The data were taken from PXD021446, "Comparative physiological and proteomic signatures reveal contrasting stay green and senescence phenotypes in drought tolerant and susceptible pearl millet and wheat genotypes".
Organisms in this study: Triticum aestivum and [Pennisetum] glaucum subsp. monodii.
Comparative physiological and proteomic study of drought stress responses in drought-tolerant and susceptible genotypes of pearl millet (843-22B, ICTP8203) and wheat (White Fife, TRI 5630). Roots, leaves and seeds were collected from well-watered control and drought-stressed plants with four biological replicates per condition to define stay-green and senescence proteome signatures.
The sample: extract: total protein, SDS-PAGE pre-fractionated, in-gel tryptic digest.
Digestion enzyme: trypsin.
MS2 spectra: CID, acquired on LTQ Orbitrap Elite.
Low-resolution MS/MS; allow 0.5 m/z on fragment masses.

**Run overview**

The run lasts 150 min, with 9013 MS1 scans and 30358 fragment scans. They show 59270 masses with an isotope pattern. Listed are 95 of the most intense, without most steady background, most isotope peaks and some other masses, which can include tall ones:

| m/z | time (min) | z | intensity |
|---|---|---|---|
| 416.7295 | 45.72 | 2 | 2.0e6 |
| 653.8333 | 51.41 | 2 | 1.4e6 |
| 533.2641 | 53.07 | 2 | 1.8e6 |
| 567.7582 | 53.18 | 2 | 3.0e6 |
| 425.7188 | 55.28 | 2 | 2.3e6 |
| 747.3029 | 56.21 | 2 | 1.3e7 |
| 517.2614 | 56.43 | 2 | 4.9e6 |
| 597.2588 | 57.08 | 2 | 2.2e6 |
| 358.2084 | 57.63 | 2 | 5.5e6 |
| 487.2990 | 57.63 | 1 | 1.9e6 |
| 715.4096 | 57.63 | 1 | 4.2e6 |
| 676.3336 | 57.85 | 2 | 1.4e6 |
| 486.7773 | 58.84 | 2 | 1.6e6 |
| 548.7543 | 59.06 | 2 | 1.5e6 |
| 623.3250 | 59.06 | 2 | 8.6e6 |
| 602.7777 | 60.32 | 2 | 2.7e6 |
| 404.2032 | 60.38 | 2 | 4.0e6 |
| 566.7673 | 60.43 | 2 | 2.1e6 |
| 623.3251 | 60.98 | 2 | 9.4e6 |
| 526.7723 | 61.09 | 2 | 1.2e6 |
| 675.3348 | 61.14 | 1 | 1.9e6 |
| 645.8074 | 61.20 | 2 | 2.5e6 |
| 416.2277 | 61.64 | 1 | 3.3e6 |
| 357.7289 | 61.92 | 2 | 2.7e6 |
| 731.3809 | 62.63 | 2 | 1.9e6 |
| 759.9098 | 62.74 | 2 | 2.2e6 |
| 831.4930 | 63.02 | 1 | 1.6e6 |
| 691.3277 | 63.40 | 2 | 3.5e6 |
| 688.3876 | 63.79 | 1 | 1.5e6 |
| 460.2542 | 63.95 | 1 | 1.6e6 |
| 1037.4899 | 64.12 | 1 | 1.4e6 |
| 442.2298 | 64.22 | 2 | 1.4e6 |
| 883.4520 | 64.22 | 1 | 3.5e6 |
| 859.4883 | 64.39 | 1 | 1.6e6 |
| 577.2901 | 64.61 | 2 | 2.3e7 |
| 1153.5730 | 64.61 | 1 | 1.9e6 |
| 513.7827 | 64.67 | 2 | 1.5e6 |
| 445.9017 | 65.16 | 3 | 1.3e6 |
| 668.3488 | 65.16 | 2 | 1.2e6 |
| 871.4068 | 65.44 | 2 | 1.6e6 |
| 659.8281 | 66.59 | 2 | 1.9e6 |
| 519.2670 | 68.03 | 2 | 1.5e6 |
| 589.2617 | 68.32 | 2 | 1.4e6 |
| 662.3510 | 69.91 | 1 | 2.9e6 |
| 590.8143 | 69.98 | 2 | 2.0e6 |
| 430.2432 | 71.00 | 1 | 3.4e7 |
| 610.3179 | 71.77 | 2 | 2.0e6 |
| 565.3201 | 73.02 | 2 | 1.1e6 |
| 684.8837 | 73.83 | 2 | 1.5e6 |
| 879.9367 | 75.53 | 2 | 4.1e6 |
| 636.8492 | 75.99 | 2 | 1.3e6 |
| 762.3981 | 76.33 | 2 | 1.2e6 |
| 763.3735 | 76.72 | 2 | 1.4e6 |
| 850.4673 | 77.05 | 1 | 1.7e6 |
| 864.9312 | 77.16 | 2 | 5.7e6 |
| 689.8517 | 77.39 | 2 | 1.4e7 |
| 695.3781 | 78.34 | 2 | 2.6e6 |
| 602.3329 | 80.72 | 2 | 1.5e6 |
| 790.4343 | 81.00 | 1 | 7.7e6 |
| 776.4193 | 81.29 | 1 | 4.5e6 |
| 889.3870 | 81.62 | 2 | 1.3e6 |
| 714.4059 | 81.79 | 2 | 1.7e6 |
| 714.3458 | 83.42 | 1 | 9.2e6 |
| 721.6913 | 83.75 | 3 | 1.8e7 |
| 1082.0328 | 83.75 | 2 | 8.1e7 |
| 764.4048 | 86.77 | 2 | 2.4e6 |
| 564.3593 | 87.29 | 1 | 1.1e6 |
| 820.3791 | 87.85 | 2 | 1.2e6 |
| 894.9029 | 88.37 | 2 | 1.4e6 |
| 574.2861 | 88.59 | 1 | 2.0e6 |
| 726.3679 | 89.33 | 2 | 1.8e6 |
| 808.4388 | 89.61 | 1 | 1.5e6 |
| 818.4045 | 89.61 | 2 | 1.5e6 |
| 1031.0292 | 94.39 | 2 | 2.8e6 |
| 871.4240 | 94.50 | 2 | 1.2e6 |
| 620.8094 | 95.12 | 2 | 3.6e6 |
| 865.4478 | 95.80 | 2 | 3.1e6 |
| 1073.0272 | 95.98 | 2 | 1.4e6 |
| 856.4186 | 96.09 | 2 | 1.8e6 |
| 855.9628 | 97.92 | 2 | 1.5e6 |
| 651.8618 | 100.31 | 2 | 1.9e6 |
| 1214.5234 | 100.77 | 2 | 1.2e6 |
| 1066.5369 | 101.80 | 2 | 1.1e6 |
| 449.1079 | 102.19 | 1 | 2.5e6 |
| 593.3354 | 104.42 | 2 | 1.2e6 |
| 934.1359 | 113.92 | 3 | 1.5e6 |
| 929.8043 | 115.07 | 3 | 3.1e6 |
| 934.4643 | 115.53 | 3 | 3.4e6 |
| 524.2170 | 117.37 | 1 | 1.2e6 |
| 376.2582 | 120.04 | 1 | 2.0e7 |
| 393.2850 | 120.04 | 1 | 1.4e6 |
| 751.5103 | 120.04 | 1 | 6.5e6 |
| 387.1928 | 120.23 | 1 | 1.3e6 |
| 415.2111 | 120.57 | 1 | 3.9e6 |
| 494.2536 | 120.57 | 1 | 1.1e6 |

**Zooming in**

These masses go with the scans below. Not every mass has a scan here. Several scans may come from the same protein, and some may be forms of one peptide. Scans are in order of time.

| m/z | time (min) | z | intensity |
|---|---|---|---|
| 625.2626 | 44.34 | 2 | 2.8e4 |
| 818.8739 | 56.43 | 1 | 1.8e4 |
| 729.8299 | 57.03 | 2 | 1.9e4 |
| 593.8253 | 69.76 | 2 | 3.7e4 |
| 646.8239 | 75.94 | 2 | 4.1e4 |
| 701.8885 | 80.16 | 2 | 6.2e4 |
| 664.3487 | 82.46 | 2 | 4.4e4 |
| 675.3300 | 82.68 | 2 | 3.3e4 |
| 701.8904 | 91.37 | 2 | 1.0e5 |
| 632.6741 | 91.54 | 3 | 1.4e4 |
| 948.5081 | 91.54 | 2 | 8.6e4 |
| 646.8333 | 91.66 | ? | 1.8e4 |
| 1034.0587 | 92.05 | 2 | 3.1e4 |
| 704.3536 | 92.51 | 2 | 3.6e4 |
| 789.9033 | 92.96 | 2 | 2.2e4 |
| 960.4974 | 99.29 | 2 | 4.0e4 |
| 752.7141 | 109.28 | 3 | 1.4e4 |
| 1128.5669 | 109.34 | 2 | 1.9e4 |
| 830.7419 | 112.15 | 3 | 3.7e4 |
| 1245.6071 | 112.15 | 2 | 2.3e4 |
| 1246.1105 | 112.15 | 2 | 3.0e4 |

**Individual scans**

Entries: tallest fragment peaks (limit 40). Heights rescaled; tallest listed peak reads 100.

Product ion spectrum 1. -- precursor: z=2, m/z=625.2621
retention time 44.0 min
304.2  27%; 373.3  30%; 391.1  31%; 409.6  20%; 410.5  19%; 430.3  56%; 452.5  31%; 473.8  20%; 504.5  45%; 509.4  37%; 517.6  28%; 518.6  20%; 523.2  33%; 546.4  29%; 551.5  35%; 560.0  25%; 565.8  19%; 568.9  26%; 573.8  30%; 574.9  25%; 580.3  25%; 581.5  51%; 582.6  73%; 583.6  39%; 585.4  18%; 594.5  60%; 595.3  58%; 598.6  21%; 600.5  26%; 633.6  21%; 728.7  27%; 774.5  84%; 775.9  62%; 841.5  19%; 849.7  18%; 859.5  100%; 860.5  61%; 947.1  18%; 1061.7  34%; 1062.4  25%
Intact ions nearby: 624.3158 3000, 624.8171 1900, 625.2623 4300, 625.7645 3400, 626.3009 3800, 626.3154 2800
Match: TSDSPEEAEER
Estimated confidence: very strong
Protein: Major facilitator superfamily (MFS) profile domain-containing protein (CFC21_062685, A0A9R1KID1, Triticum aestivum)
Assigned peaks: 504.5 (y4), 633.6 (y5), 859.5 (y7), 430.3 (y7^2), 473.8 (y8^2), 1061.7 (y9), 391.1 (b4), 841.5 (y7-H2O), 373.3 (b4-H2O), 304.2 (b3 or y2), 860.5 (y7 13C)

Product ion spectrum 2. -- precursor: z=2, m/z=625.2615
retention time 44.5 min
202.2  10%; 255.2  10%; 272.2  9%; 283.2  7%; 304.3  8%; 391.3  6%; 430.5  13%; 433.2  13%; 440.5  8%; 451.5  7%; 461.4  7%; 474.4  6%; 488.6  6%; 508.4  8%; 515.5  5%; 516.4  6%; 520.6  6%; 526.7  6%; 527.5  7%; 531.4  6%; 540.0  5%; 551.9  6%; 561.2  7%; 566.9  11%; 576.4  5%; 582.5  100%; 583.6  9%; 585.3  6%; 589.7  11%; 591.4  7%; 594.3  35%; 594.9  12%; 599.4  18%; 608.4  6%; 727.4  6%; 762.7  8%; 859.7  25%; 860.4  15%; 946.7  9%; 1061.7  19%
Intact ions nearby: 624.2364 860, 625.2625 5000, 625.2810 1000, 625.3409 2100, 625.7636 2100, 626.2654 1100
The same precursor as scan 1. Shared peaks include scan 1's b4, y7, y7^2 and y9.
Match: TSDSPEEAEER
Estimated confidence: very strong
Protein: Major facilitator superfamily (MFS) profile domain-containing protein (CFC21_062685, A0A9R1KID1, Triticum aestivum)
Assigned peaks: 433.2 (y3), 762.7 (y6), 859.7 (y7), 430.5 (y7^2), 1061.7 (y9), 391.3 (b4), 488.6 (b5), 599.4 (b6-H2O), 946.7 (y8 or b9)

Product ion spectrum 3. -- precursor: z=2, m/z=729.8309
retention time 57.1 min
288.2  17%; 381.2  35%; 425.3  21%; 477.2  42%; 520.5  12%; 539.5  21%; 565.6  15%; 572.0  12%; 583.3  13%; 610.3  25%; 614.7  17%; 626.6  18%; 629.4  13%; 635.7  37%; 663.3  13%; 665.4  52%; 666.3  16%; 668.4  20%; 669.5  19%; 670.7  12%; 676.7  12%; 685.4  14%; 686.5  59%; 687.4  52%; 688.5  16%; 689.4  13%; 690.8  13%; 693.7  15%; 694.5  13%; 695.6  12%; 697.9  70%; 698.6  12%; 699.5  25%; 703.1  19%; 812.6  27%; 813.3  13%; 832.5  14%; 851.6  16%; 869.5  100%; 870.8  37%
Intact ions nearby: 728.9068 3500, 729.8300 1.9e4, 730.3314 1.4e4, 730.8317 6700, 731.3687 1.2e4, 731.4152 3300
Match: [Acetyl]-M[Oxidation]DDGLGTTAGTPHK
Estimated confidence: very strong
Protein: Glycosyltransferase (CFC21_020585, A0A9R1E7T3, Triticum aestivum)
Assigned peaks: 381.2 (y3), 539.5 (y5), 610.3 (y6), 812.6 (y8), 869.5 (y9), 520.5 (y11^2), 635.7 (y13^2), 477.2 (b4), 629.4 (b6-H2O)

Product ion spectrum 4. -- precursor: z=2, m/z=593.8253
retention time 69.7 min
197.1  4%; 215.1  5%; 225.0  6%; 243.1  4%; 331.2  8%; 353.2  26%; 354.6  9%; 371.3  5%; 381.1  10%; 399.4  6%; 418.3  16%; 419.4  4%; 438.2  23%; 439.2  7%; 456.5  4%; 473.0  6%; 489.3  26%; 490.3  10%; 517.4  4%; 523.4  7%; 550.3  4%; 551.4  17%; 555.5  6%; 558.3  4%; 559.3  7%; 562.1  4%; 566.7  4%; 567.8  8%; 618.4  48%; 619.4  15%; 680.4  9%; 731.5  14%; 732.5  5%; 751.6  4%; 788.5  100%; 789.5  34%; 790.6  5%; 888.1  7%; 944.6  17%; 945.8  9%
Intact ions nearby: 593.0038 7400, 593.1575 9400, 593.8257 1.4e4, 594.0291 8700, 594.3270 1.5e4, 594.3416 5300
Match: EIGVGLEASGVR
Estimated confidence: very strong
Protein: Glycosyltransferase (CFC21_020585, A0A9R1E7T3, Triticum aestivum)
Assigned peaks: 331.2 (y3), 418.3 (y4), 489.3 (y5), 618.4 (y6), 731.5 (y7), 788.5 (y8), 944.6 (y10), 473.0 (y10^2), 243.1 (b2), 399.4 (b4), 381.1 (b4-H2O), 438.2 (b5-H2O), 551.4 (b6-H2O), 680.4 (b7-H2O), 751.6 (b8-H2O), 215.1 (a2), 371.3 (a4), 419.4 (y4 13C), 439.2 (b5-H2O 13C), 490.3 (y5 13C), 619.4 (y6 13C), 732.5 (y7 13C), 789.5 (y8 13C), 945.8 (y10 13C)

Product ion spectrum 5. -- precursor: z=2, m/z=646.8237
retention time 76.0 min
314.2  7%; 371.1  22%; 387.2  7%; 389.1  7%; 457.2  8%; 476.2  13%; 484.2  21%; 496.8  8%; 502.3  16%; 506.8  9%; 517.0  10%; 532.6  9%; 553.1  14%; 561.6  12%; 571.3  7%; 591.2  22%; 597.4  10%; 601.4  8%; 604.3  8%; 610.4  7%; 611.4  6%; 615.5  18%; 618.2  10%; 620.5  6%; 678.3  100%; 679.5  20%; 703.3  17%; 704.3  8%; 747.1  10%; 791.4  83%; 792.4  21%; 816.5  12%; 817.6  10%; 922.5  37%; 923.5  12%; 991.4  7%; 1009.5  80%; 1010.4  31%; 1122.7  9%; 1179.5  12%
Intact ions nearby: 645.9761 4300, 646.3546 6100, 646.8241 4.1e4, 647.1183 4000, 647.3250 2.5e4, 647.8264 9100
Match: IGISMISDAEEK
Estimated confidence: very strong
Protein: Cysteine synthase (LOC123068744, A0A9R1JSK4, Triticum aestivum)
Assigned peaks: 476.2 (y4), 591.2 (y5), 678.3 (y6), 791.4 (y7), 922.5 (y8), 1009.5 (y9), 1122.7 (y10), 1179.5 (y11), 371.1 (b4), 502.3 (b5), 615.5 (b6), 991.4 (y9-H2O), 484.2 (b5-H2O), 597.4 (b6-H2O), 679.5 (y6 13C), 792.4 (y7 13C), 923.5 (y8 13C), 1010.4 (y9 13C)

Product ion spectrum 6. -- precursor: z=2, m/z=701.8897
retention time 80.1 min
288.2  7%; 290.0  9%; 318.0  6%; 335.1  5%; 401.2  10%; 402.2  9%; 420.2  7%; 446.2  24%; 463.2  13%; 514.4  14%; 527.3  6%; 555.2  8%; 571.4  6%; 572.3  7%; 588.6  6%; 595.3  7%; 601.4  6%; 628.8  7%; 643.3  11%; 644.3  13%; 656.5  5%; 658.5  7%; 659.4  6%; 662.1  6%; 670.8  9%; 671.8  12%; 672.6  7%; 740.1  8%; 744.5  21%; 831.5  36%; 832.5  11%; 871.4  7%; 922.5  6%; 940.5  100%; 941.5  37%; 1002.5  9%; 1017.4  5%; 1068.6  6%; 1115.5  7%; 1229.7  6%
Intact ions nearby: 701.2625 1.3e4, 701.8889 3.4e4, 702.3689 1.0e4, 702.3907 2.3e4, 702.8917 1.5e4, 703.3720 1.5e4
Match: K[Carbamyl]VDMLDGVTILR
Estimated confidence: very weak
Protein: Large ribosomal subunit protein uL6 alpha-beta domain-containing protein (CFC21_106478, A0A9R1N9M4, Triticum aestivum), if the peptide is right
Assigned peaks: 288.2 (y2), 401.2 (y3), 601.4 (y5), 658.5 (y6), 1017.4 (y9), 1002.5 (b9)

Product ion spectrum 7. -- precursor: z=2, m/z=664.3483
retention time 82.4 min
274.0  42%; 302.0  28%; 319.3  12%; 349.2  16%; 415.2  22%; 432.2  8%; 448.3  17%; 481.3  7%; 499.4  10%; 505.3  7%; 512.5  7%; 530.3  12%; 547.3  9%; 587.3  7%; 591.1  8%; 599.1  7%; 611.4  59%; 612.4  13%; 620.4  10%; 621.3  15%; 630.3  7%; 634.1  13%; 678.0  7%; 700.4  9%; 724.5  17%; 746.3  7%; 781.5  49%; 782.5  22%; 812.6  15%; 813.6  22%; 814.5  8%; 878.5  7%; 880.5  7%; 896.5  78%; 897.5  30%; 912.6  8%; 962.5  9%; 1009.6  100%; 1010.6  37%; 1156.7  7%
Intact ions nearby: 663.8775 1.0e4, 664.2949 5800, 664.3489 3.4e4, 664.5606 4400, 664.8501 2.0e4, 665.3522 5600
Match: K[Carbamyl]FLDGIYVSDK
Estimated confidence: moderate
Runners-up: [Carbamyl]-KFLDGIYVSDK (very weak)
Protein: Large ribosomal subunit protein uL6 alpha-beta domain-containing protein (CFC21_106478, A0A9R1N9M4, Triticum aestivum)
Assigned peaks for the leading candidate: 349.2 (y3), 448.3 (y4), 611.4 (y5), 724.5 (y6), 781.5 (y7), 896.5 (y8), 1009.6 (y9), 505.3 (y9^2), 1156.7 (y10), 319.3 (b2), 432.2 (b3), 547.3 (b4), 880.5 (b7), 878.5 (y8-H2O), 415.2 (b3-NH3), 530.3 (b4-NH3), 587.3 (b5-NH3), 700.4 (b6-NH3), 962.5 (b8-NH3), 612.4 (y5 13C), 782.5 (y7 13C), 897.5 (y8 13C), 1010.6 (y9 13C)

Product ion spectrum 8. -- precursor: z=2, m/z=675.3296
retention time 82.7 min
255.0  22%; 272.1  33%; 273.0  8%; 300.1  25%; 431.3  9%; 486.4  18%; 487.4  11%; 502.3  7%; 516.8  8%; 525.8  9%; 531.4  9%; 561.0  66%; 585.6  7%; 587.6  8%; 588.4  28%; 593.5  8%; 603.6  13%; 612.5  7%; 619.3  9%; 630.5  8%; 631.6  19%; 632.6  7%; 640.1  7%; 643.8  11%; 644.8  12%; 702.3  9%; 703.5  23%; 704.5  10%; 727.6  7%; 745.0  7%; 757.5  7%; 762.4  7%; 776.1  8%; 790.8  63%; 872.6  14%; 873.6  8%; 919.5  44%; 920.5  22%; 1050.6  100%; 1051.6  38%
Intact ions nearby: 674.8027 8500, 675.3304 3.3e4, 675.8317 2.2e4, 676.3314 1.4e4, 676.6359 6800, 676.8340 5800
Match: WLMESDGGSVLR
Estimated confidence: very strong
Protein: Glycosyltransferase (CFC21_020585, A0A9R1E7T3, Triticum aestivum)
Assigned peaks: 531.4 (y5), 588.4 (y6), 703.5 (y7), 919.5 (y9), 1050.6 (y10), 525.8 (y10^2), 300.1 (b2), 431.3 (b3), 762.4 (b6), 516.8 (y10-H2O^2), 272.1 (a2), 619.3 (a5), 704.5 (y7 13C), 920.5 (y9 13C), 1051.6 (y10 13C)

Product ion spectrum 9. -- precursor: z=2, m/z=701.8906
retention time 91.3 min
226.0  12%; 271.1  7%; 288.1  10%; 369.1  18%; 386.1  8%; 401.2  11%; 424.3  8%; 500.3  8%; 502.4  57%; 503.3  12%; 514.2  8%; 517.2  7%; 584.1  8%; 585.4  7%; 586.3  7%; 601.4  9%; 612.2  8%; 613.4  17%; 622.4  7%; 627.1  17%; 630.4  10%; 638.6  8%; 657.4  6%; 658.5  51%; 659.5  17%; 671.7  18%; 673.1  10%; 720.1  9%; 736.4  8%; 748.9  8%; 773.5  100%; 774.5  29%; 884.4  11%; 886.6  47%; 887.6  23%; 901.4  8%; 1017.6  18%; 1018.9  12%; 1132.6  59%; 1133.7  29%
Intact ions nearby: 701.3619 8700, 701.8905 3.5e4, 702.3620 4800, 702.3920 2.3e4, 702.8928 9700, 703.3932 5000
Match: K[Carbamyl]VDMLDGVTILR
Estimated confidence: moderate
Runners-up: [Carbamyl]-KVDMLDGVTILR (very weak)
Protein: Large ribosomal subunit protein uL6 alpha-beta domain-containing protein (CFC21_106478, A0A9R1N9M4, Triticum aestivum)
Assigned peaks for the leading candidate: 288.1 (y2), 401.2 (y3), 502.4 (y4), 601.4 (y5), 658.5 (y6), 773.5 (y7), 886.6 (y8), 1017.6 (y9), 1132.6 (y10), 386.1 (b3), 517.2 (b4), 630.4 (b5), 901.4 (b8), 369.1 (b3-NH3), 500.3 (b4-NH3), 612.2 (b5-H2O), 613.4 (b5-NH3), 884.4 (b8-NH3), 503.3 (y4 13C), 659.5 (y6 13C), 774.5 (y7 13C), 887.6 (y8 13C), 1133.7 (y10 13C)

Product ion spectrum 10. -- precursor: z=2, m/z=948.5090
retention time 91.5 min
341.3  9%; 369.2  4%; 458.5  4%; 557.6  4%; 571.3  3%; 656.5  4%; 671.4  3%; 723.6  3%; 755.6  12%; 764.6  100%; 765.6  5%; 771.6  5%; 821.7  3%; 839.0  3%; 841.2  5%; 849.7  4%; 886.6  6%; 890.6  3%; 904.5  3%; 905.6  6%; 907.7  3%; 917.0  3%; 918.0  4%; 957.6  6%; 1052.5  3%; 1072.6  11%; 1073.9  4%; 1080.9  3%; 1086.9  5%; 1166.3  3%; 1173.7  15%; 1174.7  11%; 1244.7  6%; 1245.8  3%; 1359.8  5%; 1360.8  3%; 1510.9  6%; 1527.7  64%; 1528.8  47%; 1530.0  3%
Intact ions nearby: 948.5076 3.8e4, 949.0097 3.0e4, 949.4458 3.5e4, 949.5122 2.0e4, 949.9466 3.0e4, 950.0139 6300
Match: VVGIPADATDADDVVAIVR
Estimated confidence: very strong
Protein: Major facilitator superfamily (MFS) profile domain-containing protein (CFC21_062685, A0A9R1KID1, Triticum aestivum)
Assigned peaks: 458.5 (y4), 557.6 (y5), 656.5 (y6), 771.6 (y7), 886.6 (y8), 957.6 (y9), 1072.6 (y10), 1173.7 (y11), 1244.7 (y12), 1359.8 (y13), 1527.7 (y15), 764.6 (y15^2), 849.7 (y17^2), 369.2 (b4), 723.6 (b8), 671.4 (y13-H2O^2), 1510.9 (y15-NH3), 755.6 (y15-H2O^2), 341.3 (a4), 1174.7 (y11 13C), 1245.8 (y12 13C), 1360.8 (y13 13C), 1528.8 (y15 13C)

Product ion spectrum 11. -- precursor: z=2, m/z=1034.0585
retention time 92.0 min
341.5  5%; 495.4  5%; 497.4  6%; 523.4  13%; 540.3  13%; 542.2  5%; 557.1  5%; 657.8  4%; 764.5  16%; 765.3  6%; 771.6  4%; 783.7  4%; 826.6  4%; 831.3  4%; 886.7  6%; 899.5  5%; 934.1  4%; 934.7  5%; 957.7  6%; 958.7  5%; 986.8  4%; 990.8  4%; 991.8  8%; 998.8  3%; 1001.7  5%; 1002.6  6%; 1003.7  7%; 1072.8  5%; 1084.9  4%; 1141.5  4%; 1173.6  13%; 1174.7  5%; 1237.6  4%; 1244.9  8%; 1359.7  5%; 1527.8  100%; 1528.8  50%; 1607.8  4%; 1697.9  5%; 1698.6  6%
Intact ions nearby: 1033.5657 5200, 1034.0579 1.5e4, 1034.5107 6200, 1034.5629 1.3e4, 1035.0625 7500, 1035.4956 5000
Against scan 10, this peptide measures about 171.10 Da heavier. Shared peaks include scan 10's y7, y8, y9, y11, y12, y13, y15 and y15^2. Shifted by that mass: that scan's b4 to 540.3 (b5 here).
Match: K[Carbamyl]VVGIPADATDADDVVAIVR
Estimated confidence: moderate
Runners-up: [Carbamyl]-KVVGIPADATDADDVVAIVR (very weak)
Protein: Major facilitator superfamily (MFS) profile domain-containing protein (CFC21_062685, A0A9R1KID1, Triticum aestivum)
Assigned peaks for the leading candidate: 771.6 (y7), 886.7 (y8), 957.7 (y9), 1173.6 (y11), 1244.9 (y12), 1359.7 (y13), 1527.8 (y15), 764.5 (y15^2), 1697.9 (y17), 540.3 (b5), 523.4 (b5-NH3), 958.7 (y9 13C), 1174.7 (y11 13C), 1528.8 (y15 13C)

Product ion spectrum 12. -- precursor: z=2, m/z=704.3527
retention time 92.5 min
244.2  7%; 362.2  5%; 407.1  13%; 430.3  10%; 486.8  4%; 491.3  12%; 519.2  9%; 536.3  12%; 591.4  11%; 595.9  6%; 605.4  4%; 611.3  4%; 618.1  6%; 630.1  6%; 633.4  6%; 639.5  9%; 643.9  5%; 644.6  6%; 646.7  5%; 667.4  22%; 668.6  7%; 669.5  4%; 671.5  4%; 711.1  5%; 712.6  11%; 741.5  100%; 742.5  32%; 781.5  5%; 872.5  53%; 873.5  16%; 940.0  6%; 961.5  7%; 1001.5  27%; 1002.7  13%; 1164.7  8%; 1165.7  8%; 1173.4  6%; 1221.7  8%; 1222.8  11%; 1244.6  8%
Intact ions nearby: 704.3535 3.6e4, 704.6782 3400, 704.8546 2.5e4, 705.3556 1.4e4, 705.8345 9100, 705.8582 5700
Match: WGYEMPVDVLAK
Estimated confidence: very strong
Protein: Proteasome subunit alpha type (LOC123084711, A0A3B6HR73, Triticum aestivum)
Assigned peaks: 430.3 (y4), 741.5 (y7), 872.5 (y8), 1001.5 (y9), 1164.7 (y10), 1221.7 (y11), 611.3 (y11^2), 244.2 (b2), 407.1 (b3), 536.3 (b4), 667.4 (b5), 1244.6 (b11-NH3), 668.6 (b5 13C), 742.5 (y7 13C), 873.5 (y8 13C), 1002.7 (y9 13C), 1165.7 (y10 13C)

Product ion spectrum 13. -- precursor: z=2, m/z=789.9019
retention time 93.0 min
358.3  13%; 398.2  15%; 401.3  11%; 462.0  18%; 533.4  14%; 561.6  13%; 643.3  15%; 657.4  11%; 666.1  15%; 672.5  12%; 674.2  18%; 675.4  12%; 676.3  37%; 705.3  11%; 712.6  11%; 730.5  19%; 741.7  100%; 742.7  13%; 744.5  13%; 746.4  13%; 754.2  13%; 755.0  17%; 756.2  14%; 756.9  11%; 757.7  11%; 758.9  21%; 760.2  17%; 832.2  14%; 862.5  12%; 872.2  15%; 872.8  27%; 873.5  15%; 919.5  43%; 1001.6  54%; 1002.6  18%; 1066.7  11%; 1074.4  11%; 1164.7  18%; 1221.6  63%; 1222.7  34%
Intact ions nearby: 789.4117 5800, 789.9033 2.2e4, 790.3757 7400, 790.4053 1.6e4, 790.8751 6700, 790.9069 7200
Match: K[Carbamyl]WGYEMPVDVLAK
Estimated confidence: weak
Protein: Proteasome subunit alpha type (LOC123084711, A0A3B6HR73, Triticum aestivum), if the peptide is right
Assigned peaks: 741.7 (y7), 872.8 (y8), 1001.6 (y9), 1164.7 (y10), 1221.6 (y11), 358.3 (b2), 398.2 (b3-NH3), 742.7 (y7 13C), 1002.6 (y9 13C), 1222.7 (y11 13C)

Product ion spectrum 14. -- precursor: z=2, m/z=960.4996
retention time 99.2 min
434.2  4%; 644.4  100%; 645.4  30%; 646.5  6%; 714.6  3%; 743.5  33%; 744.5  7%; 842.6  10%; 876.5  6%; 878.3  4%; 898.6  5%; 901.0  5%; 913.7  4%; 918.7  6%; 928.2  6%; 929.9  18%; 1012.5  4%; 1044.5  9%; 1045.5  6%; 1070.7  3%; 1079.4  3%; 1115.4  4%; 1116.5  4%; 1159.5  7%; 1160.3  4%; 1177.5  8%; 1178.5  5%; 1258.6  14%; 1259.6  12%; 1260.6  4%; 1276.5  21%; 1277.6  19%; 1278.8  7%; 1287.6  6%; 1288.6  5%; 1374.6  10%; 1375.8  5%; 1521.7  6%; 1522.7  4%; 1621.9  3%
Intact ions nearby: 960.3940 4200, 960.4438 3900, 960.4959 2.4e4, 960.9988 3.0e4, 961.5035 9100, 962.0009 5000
Match: IWVFSGDADSVVPLTGTR
Estimated confidence: very strong
Protein: a variant or close relative of Serine carboxypeptidase 2 (CBP2, P08819, Triticum aestivum)
Assigned peaks: 434.2 (y4), 644.4 (y6), 743.5 (y7), 842.6 (y8), 1044.5 (y10), 1115.4 (y11), 1287.6 (y13), 1374.6 (y14), 1521.7 (y15), 876.5 (b8), 1177.5 (b11), 1276.5 (b12), 1159.5 (b11-H2O), 1258.6 (b12-H2O), 645.4 (y6 13C), 744.5 (y7 13C), 1045.5 (y10 13C), 1160.3 (b11-H2O 13C), 1178.5 (b11 13C), 1259.6 (b12-H2O 13C), 1277.6 (b12 13C), 1288.6 (y13 13C), 1522.7 (y15 13C)

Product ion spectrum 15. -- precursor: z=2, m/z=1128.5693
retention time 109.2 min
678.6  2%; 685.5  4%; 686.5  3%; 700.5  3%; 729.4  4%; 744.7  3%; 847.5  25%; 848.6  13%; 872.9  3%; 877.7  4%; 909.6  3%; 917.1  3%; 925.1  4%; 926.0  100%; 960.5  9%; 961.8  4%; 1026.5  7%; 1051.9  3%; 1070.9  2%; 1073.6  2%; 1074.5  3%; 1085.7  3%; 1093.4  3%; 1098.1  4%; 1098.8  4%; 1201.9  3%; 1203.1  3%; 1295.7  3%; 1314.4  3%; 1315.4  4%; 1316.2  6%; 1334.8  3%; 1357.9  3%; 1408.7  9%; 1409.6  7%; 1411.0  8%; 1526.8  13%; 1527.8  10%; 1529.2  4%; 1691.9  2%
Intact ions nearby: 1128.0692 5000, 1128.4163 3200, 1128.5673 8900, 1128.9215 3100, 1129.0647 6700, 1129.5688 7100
Match: FEEPPEPDLGALLPEGFLER via the M+1 peak
Estimated confidence: strong
Protein: Glycosyltransferase (CFC21_020585, A0A9R1E7T3, Triticum aestivum)
Assigned peaks: 847.5 (y7), 960.5 (y8), 1073.6 (y9), 1526.8 (y14), 729.4 (b6), 1295.7 (b12), 1408.7 (b13), 1691.9 (b16), 1026.5 (a9), 848.6 (y7 13C), 1409.6 (b13 13C), 1527.8 (y14 13C)

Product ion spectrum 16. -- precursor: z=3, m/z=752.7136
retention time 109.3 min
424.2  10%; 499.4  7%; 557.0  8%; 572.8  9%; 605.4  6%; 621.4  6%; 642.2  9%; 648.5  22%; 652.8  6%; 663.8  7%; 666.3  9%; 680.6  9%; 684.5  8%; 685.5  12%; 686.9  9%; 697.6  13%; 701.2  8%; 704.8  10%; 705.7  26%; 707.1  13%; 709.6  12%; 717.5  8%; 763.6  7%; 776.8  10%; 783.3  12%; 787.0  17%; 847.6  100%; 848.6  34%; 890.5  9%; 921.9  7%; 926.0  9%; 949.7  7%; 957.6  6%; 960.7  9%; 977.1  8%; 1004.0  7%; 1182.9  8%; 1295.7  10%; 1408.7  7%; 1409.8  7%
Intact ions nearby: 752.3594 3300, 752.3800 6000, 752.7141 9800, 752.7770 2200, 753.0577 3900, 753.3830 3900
Match: FEEPPEPDLGALLPEGFLER via the M+1 peak
Estimated confidence: strong
Protein: Glycosyltransferase (CFC21_020585, A0A9R1E7T3, Triticum aestivum)
Assigned peaks: 621.4 (y5), 847.6 (y7), 424.2 (y7^2), 960.7 (y8), 572.8 (y10^2), 926.0 (y17^2), 1182.9 (b11), 1295.7 (b12), 648.5 (b12^2), 1408.7 (b13), 704.8 (b13^2), 848.6 (y7 13C), 1409.8 (b13 13C)

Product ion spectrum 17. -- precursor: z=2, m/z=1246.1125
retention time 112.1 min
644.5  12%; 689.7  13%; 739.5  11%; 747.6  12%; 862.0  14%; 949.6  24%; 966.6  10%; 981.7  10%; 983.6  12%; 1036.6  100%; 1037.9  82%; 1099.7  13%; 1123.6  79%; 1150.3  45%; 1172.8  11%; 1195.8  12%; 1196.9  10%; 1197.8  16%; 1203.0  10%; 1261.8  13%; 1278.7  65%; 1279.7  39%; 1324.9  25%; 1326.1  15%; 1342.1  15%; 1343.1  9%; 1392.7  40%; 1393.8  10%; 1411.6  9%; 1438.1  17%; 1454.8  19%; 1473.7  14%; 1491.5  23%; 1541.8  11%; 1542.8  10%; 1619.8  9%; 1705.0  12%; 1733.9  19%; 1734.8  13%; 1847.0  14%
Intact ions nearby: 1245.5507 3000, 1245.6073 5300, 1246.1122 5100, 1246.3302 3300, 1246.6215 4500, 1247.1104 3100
Match: NLDSDVLNEVIEISSDEAVETAK via the M+1 peak
Estimated confidence: strong
Protein: Cysteine synthase (LOC123068744, A0A9R1JSK4, Triticum aestivum)
Assigned peaks: 747.6 (y7), 949.6 (y9), 1036.6 (y10), 1278.7 (y12), 1619.8 (y15), 1733.9 (y16), 1847.0 (y17), 644.5 (b6), 1099.7 (b10), 1454.8 (b13), 1541.8 (b14), 1473.7 (y14-NH3), 739.5 (b7-H2O), 983.6 (b9-NH3), 1279.7 (y12 13C), 1542.8 (b14 13C), 1734.8 (y16 13C)

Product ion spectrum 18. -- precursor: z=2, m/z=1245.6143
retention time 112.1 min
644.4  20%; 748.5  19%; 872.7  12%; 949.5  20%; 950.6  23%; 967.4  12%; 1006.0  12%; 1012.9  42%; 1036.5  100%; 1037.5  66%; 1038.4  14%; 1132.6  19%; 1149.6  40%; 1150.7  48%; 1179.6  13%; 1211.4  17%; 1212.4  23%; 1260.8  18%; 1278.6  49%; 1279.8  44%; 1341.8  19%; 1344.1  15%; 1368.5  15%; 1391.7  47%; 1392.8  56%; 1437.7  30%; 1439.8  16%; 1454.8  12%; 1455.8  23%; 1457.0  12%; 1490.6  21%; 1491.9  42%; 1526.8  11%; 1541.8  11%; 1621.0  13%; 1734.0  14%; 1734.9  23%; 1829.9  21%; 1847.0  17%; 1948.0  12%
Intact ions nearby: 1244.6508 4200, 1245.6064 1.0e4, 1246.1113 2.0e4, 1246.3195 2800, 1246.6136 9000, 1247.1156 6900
Match: NLDSDVLNEVIEISSDEAVETAK
Estimated confidence: strong
Protein: Cysteine synthase (LOC123068744, A0A9R1JSK4, Triticum aestivum)
Assigned peaks: 949.5 (y9), 1036.5 (y10), 1149.6 (y11), 1278.6 (y12), 1391.7 (y13), 1490.6 (y14), 1734.0 (y16), 1847.0 (y17), 644.4 (b6), 1212.4 (b11), 1341.8 (b12), 1454.8 (b13), 1541.8 (b14), 1829.9 (y17-NH3), 1179.6 (y22-H2O^2), 1437.7 (b13-NH3), 1037.5 (y10 13C), 1279.8 (y12 13C)

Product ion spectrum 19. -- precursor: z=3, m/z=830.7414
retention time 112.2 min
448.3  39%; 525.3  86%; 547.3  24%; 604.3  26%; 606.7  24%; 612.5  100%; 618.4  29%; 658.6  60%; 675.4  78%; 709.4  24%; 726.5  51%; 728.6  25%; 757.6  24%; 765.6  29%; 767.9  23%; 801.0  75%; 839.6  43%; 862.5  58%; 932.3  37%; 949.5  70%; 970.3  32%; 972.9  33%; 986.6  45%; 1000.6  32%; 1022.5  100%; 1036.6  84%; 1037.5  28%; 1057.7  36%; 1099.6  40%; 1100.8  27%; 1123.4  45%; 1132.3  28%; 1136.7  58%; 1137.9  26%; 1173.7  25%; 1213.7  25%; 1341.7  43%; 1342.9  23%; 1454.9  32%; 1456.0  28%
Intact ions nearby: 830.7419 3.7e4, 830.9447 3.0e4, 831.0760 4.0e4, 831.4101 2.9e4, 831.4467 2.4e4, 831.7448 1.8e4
Same neutral mass as scan 18, in a different charge state and at about the same time. Shared peaks include scan 18's b12, b13, y9 and y10.
Match: NLDSDVLNEVIEISSDEAVETAK
Estimated confidence: very strong
Protein: Cysteine synthase (LOC123068744, A0A9R1JSK4, Triticum aestivum)
Assigned peaks: 448.3 (y4), 547.3 (y5), 618.4 (y6), 862.5 (y8), 949.5 (y9), 1036.6 (y10), 1132.3 (y21^2), 757.6 (b7), 1000.6 (b9), 1099.6 (b10), 606.7 (b11^2), 1341.7 (b12), 1454.9 (b13), 1022.5 (b19^2), 1037.5 (y10 13C), 1100.8 (b10 13C), 1456.0 (b13 13C)

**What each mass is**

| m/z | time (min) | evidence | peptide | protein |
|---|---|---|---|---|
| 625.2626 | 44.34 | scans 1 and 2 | TSDSPEEAEER | Major facilitator superfamily (MFS) profile domain-containing protein (A0A9R1KID1) |
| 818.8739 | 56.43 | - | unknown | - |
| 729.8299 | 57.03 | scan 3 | [Acetyl]-M[Oxidation]DDGLGTTAGTPHK | Glycosyltransferase (A0A9R1E7T3) |
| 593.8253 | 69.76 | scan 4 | EIGVGLEASGVR | Glycosyltransferase (A0A9R1E7T3) |
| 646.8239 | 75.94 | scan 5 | IGISMISDAEEK | Cysteine synthase (A0A9R1JSK4) |
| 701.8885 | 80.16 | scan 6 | K[Carbamyl]VDMLDGVTILR (only a guess) | Large ribosomal subunit protein uL6 alpha-beta domain-containing protein (A0A9R1N9M4), if the peptide is right |
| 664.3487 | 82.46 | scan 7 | K[Carbamyl]FLDGIYVSDK (site uncertain) | Large ribosomal subunit protein uL6 alpha-beta domain-containing protein (A0A9R1N9M4) |
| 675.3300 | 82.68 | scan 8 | WLMESDGGSVLR | Glycosyltransferase (A0A9R1E7T3) |
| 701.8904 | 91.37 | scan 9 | K[Carbamyl]VDMLDGVTILR (site uncertain) | Large ribosomal subunit protein uL6 alpha-beta domain-containing protein (A0A9R1N9M4) |
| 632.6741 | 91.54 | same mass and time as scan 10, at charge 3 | VVGIPADATDADDVVAIVR | Major facilitator superfamily (MFS) profile domain-containing protein (A0A9R1KID1) |
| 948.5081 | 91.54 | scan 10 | VVGIPADATDADDVVAIVR | Major facilitator superfamily (MFS) profile domain-containing protein (A0A9R1KID1) |
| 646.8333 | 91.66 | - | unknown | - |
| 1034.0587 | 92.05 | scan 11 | K[Carbamyl]VVGIPADATDADDVVAIVR (site uncertain) | Major facilitator superfamily (MFS) profile domain-containing protein (A0A9R1KID1) |
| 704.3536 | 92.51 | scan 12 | WGYEMPVDVLAK | Proteasome subunit alpha type (A0A3B6HR73) |
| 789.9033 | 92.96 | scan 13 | K[Carbamyl]WGYEMPVDVLAK (only a guess) | Proteasome subunit alpha type (A0A3B6HR73), if the peptide is right |
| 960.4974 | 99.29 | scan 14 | IWVFSGDADSVVPLTGTR | a variant or close relative of CBP2 |
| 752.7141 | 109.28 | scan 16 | FEEPPEPDLGALLPEGFLER via the M+1 peak | Glycosyltransferase (A0A9R1E7T3) |
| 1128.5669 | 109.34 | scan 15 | FEEPPEPDLGALLPEGFLER via the M+1 peak | Glycosyltransferase (A0A9R1E7T3) |
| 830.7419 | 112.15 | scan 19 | NLDSDVLNEVIEISSDEAVETAK | Cysteine synthase (A0A9R1JSK4) |
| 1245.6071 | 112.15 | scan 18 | NLDSDVLNEVIEISSDEAVETAK | Cysteine synthase (A0A9R1JSK4) |
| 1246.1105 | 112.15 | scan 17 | NLDSDVLNEVIEISSDEAVETAK via the M+1 peak | Cysteine synthase (A0A9R1JSK4) |

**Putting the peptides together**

- Scans 1, 2, 10 and 11: 3 peptides of Major facilitator superfamily (MFS) profile domain-containing protein (CFC21_062685, A0A9R1KID1, Triticum aestivum). These scans cover residues 226-236 and 242-261 of its 521 residues.
- Scans 3, 4, 8, 15 and 16: 4 peptides of Glycosyltransferase (CFC21_020585, A0A9R1E7T3, Triticum aestivum). These scans cover residues 1-14, 299-310, 327-346 and 438-449 of its 489 residues.
- Scans 5, 17, 18 and 19: 2 peptides of Cysteine synthase (LOC123068744, A0A9R1JSK4, Triticum aestivum). These scans cover residues 119-130 and 304-326 of its 392 residues.
- Scans 7 and 9: 2 peptides of Large ribosomal subunit protein uL6 alpha-beta domain-containing protein (CFC21_106478, A0A9R1N9M4, Triticum aestivum). These scans cover residues 200-211 and 249-259 of its 265 residues. Scan 6 may belong here too.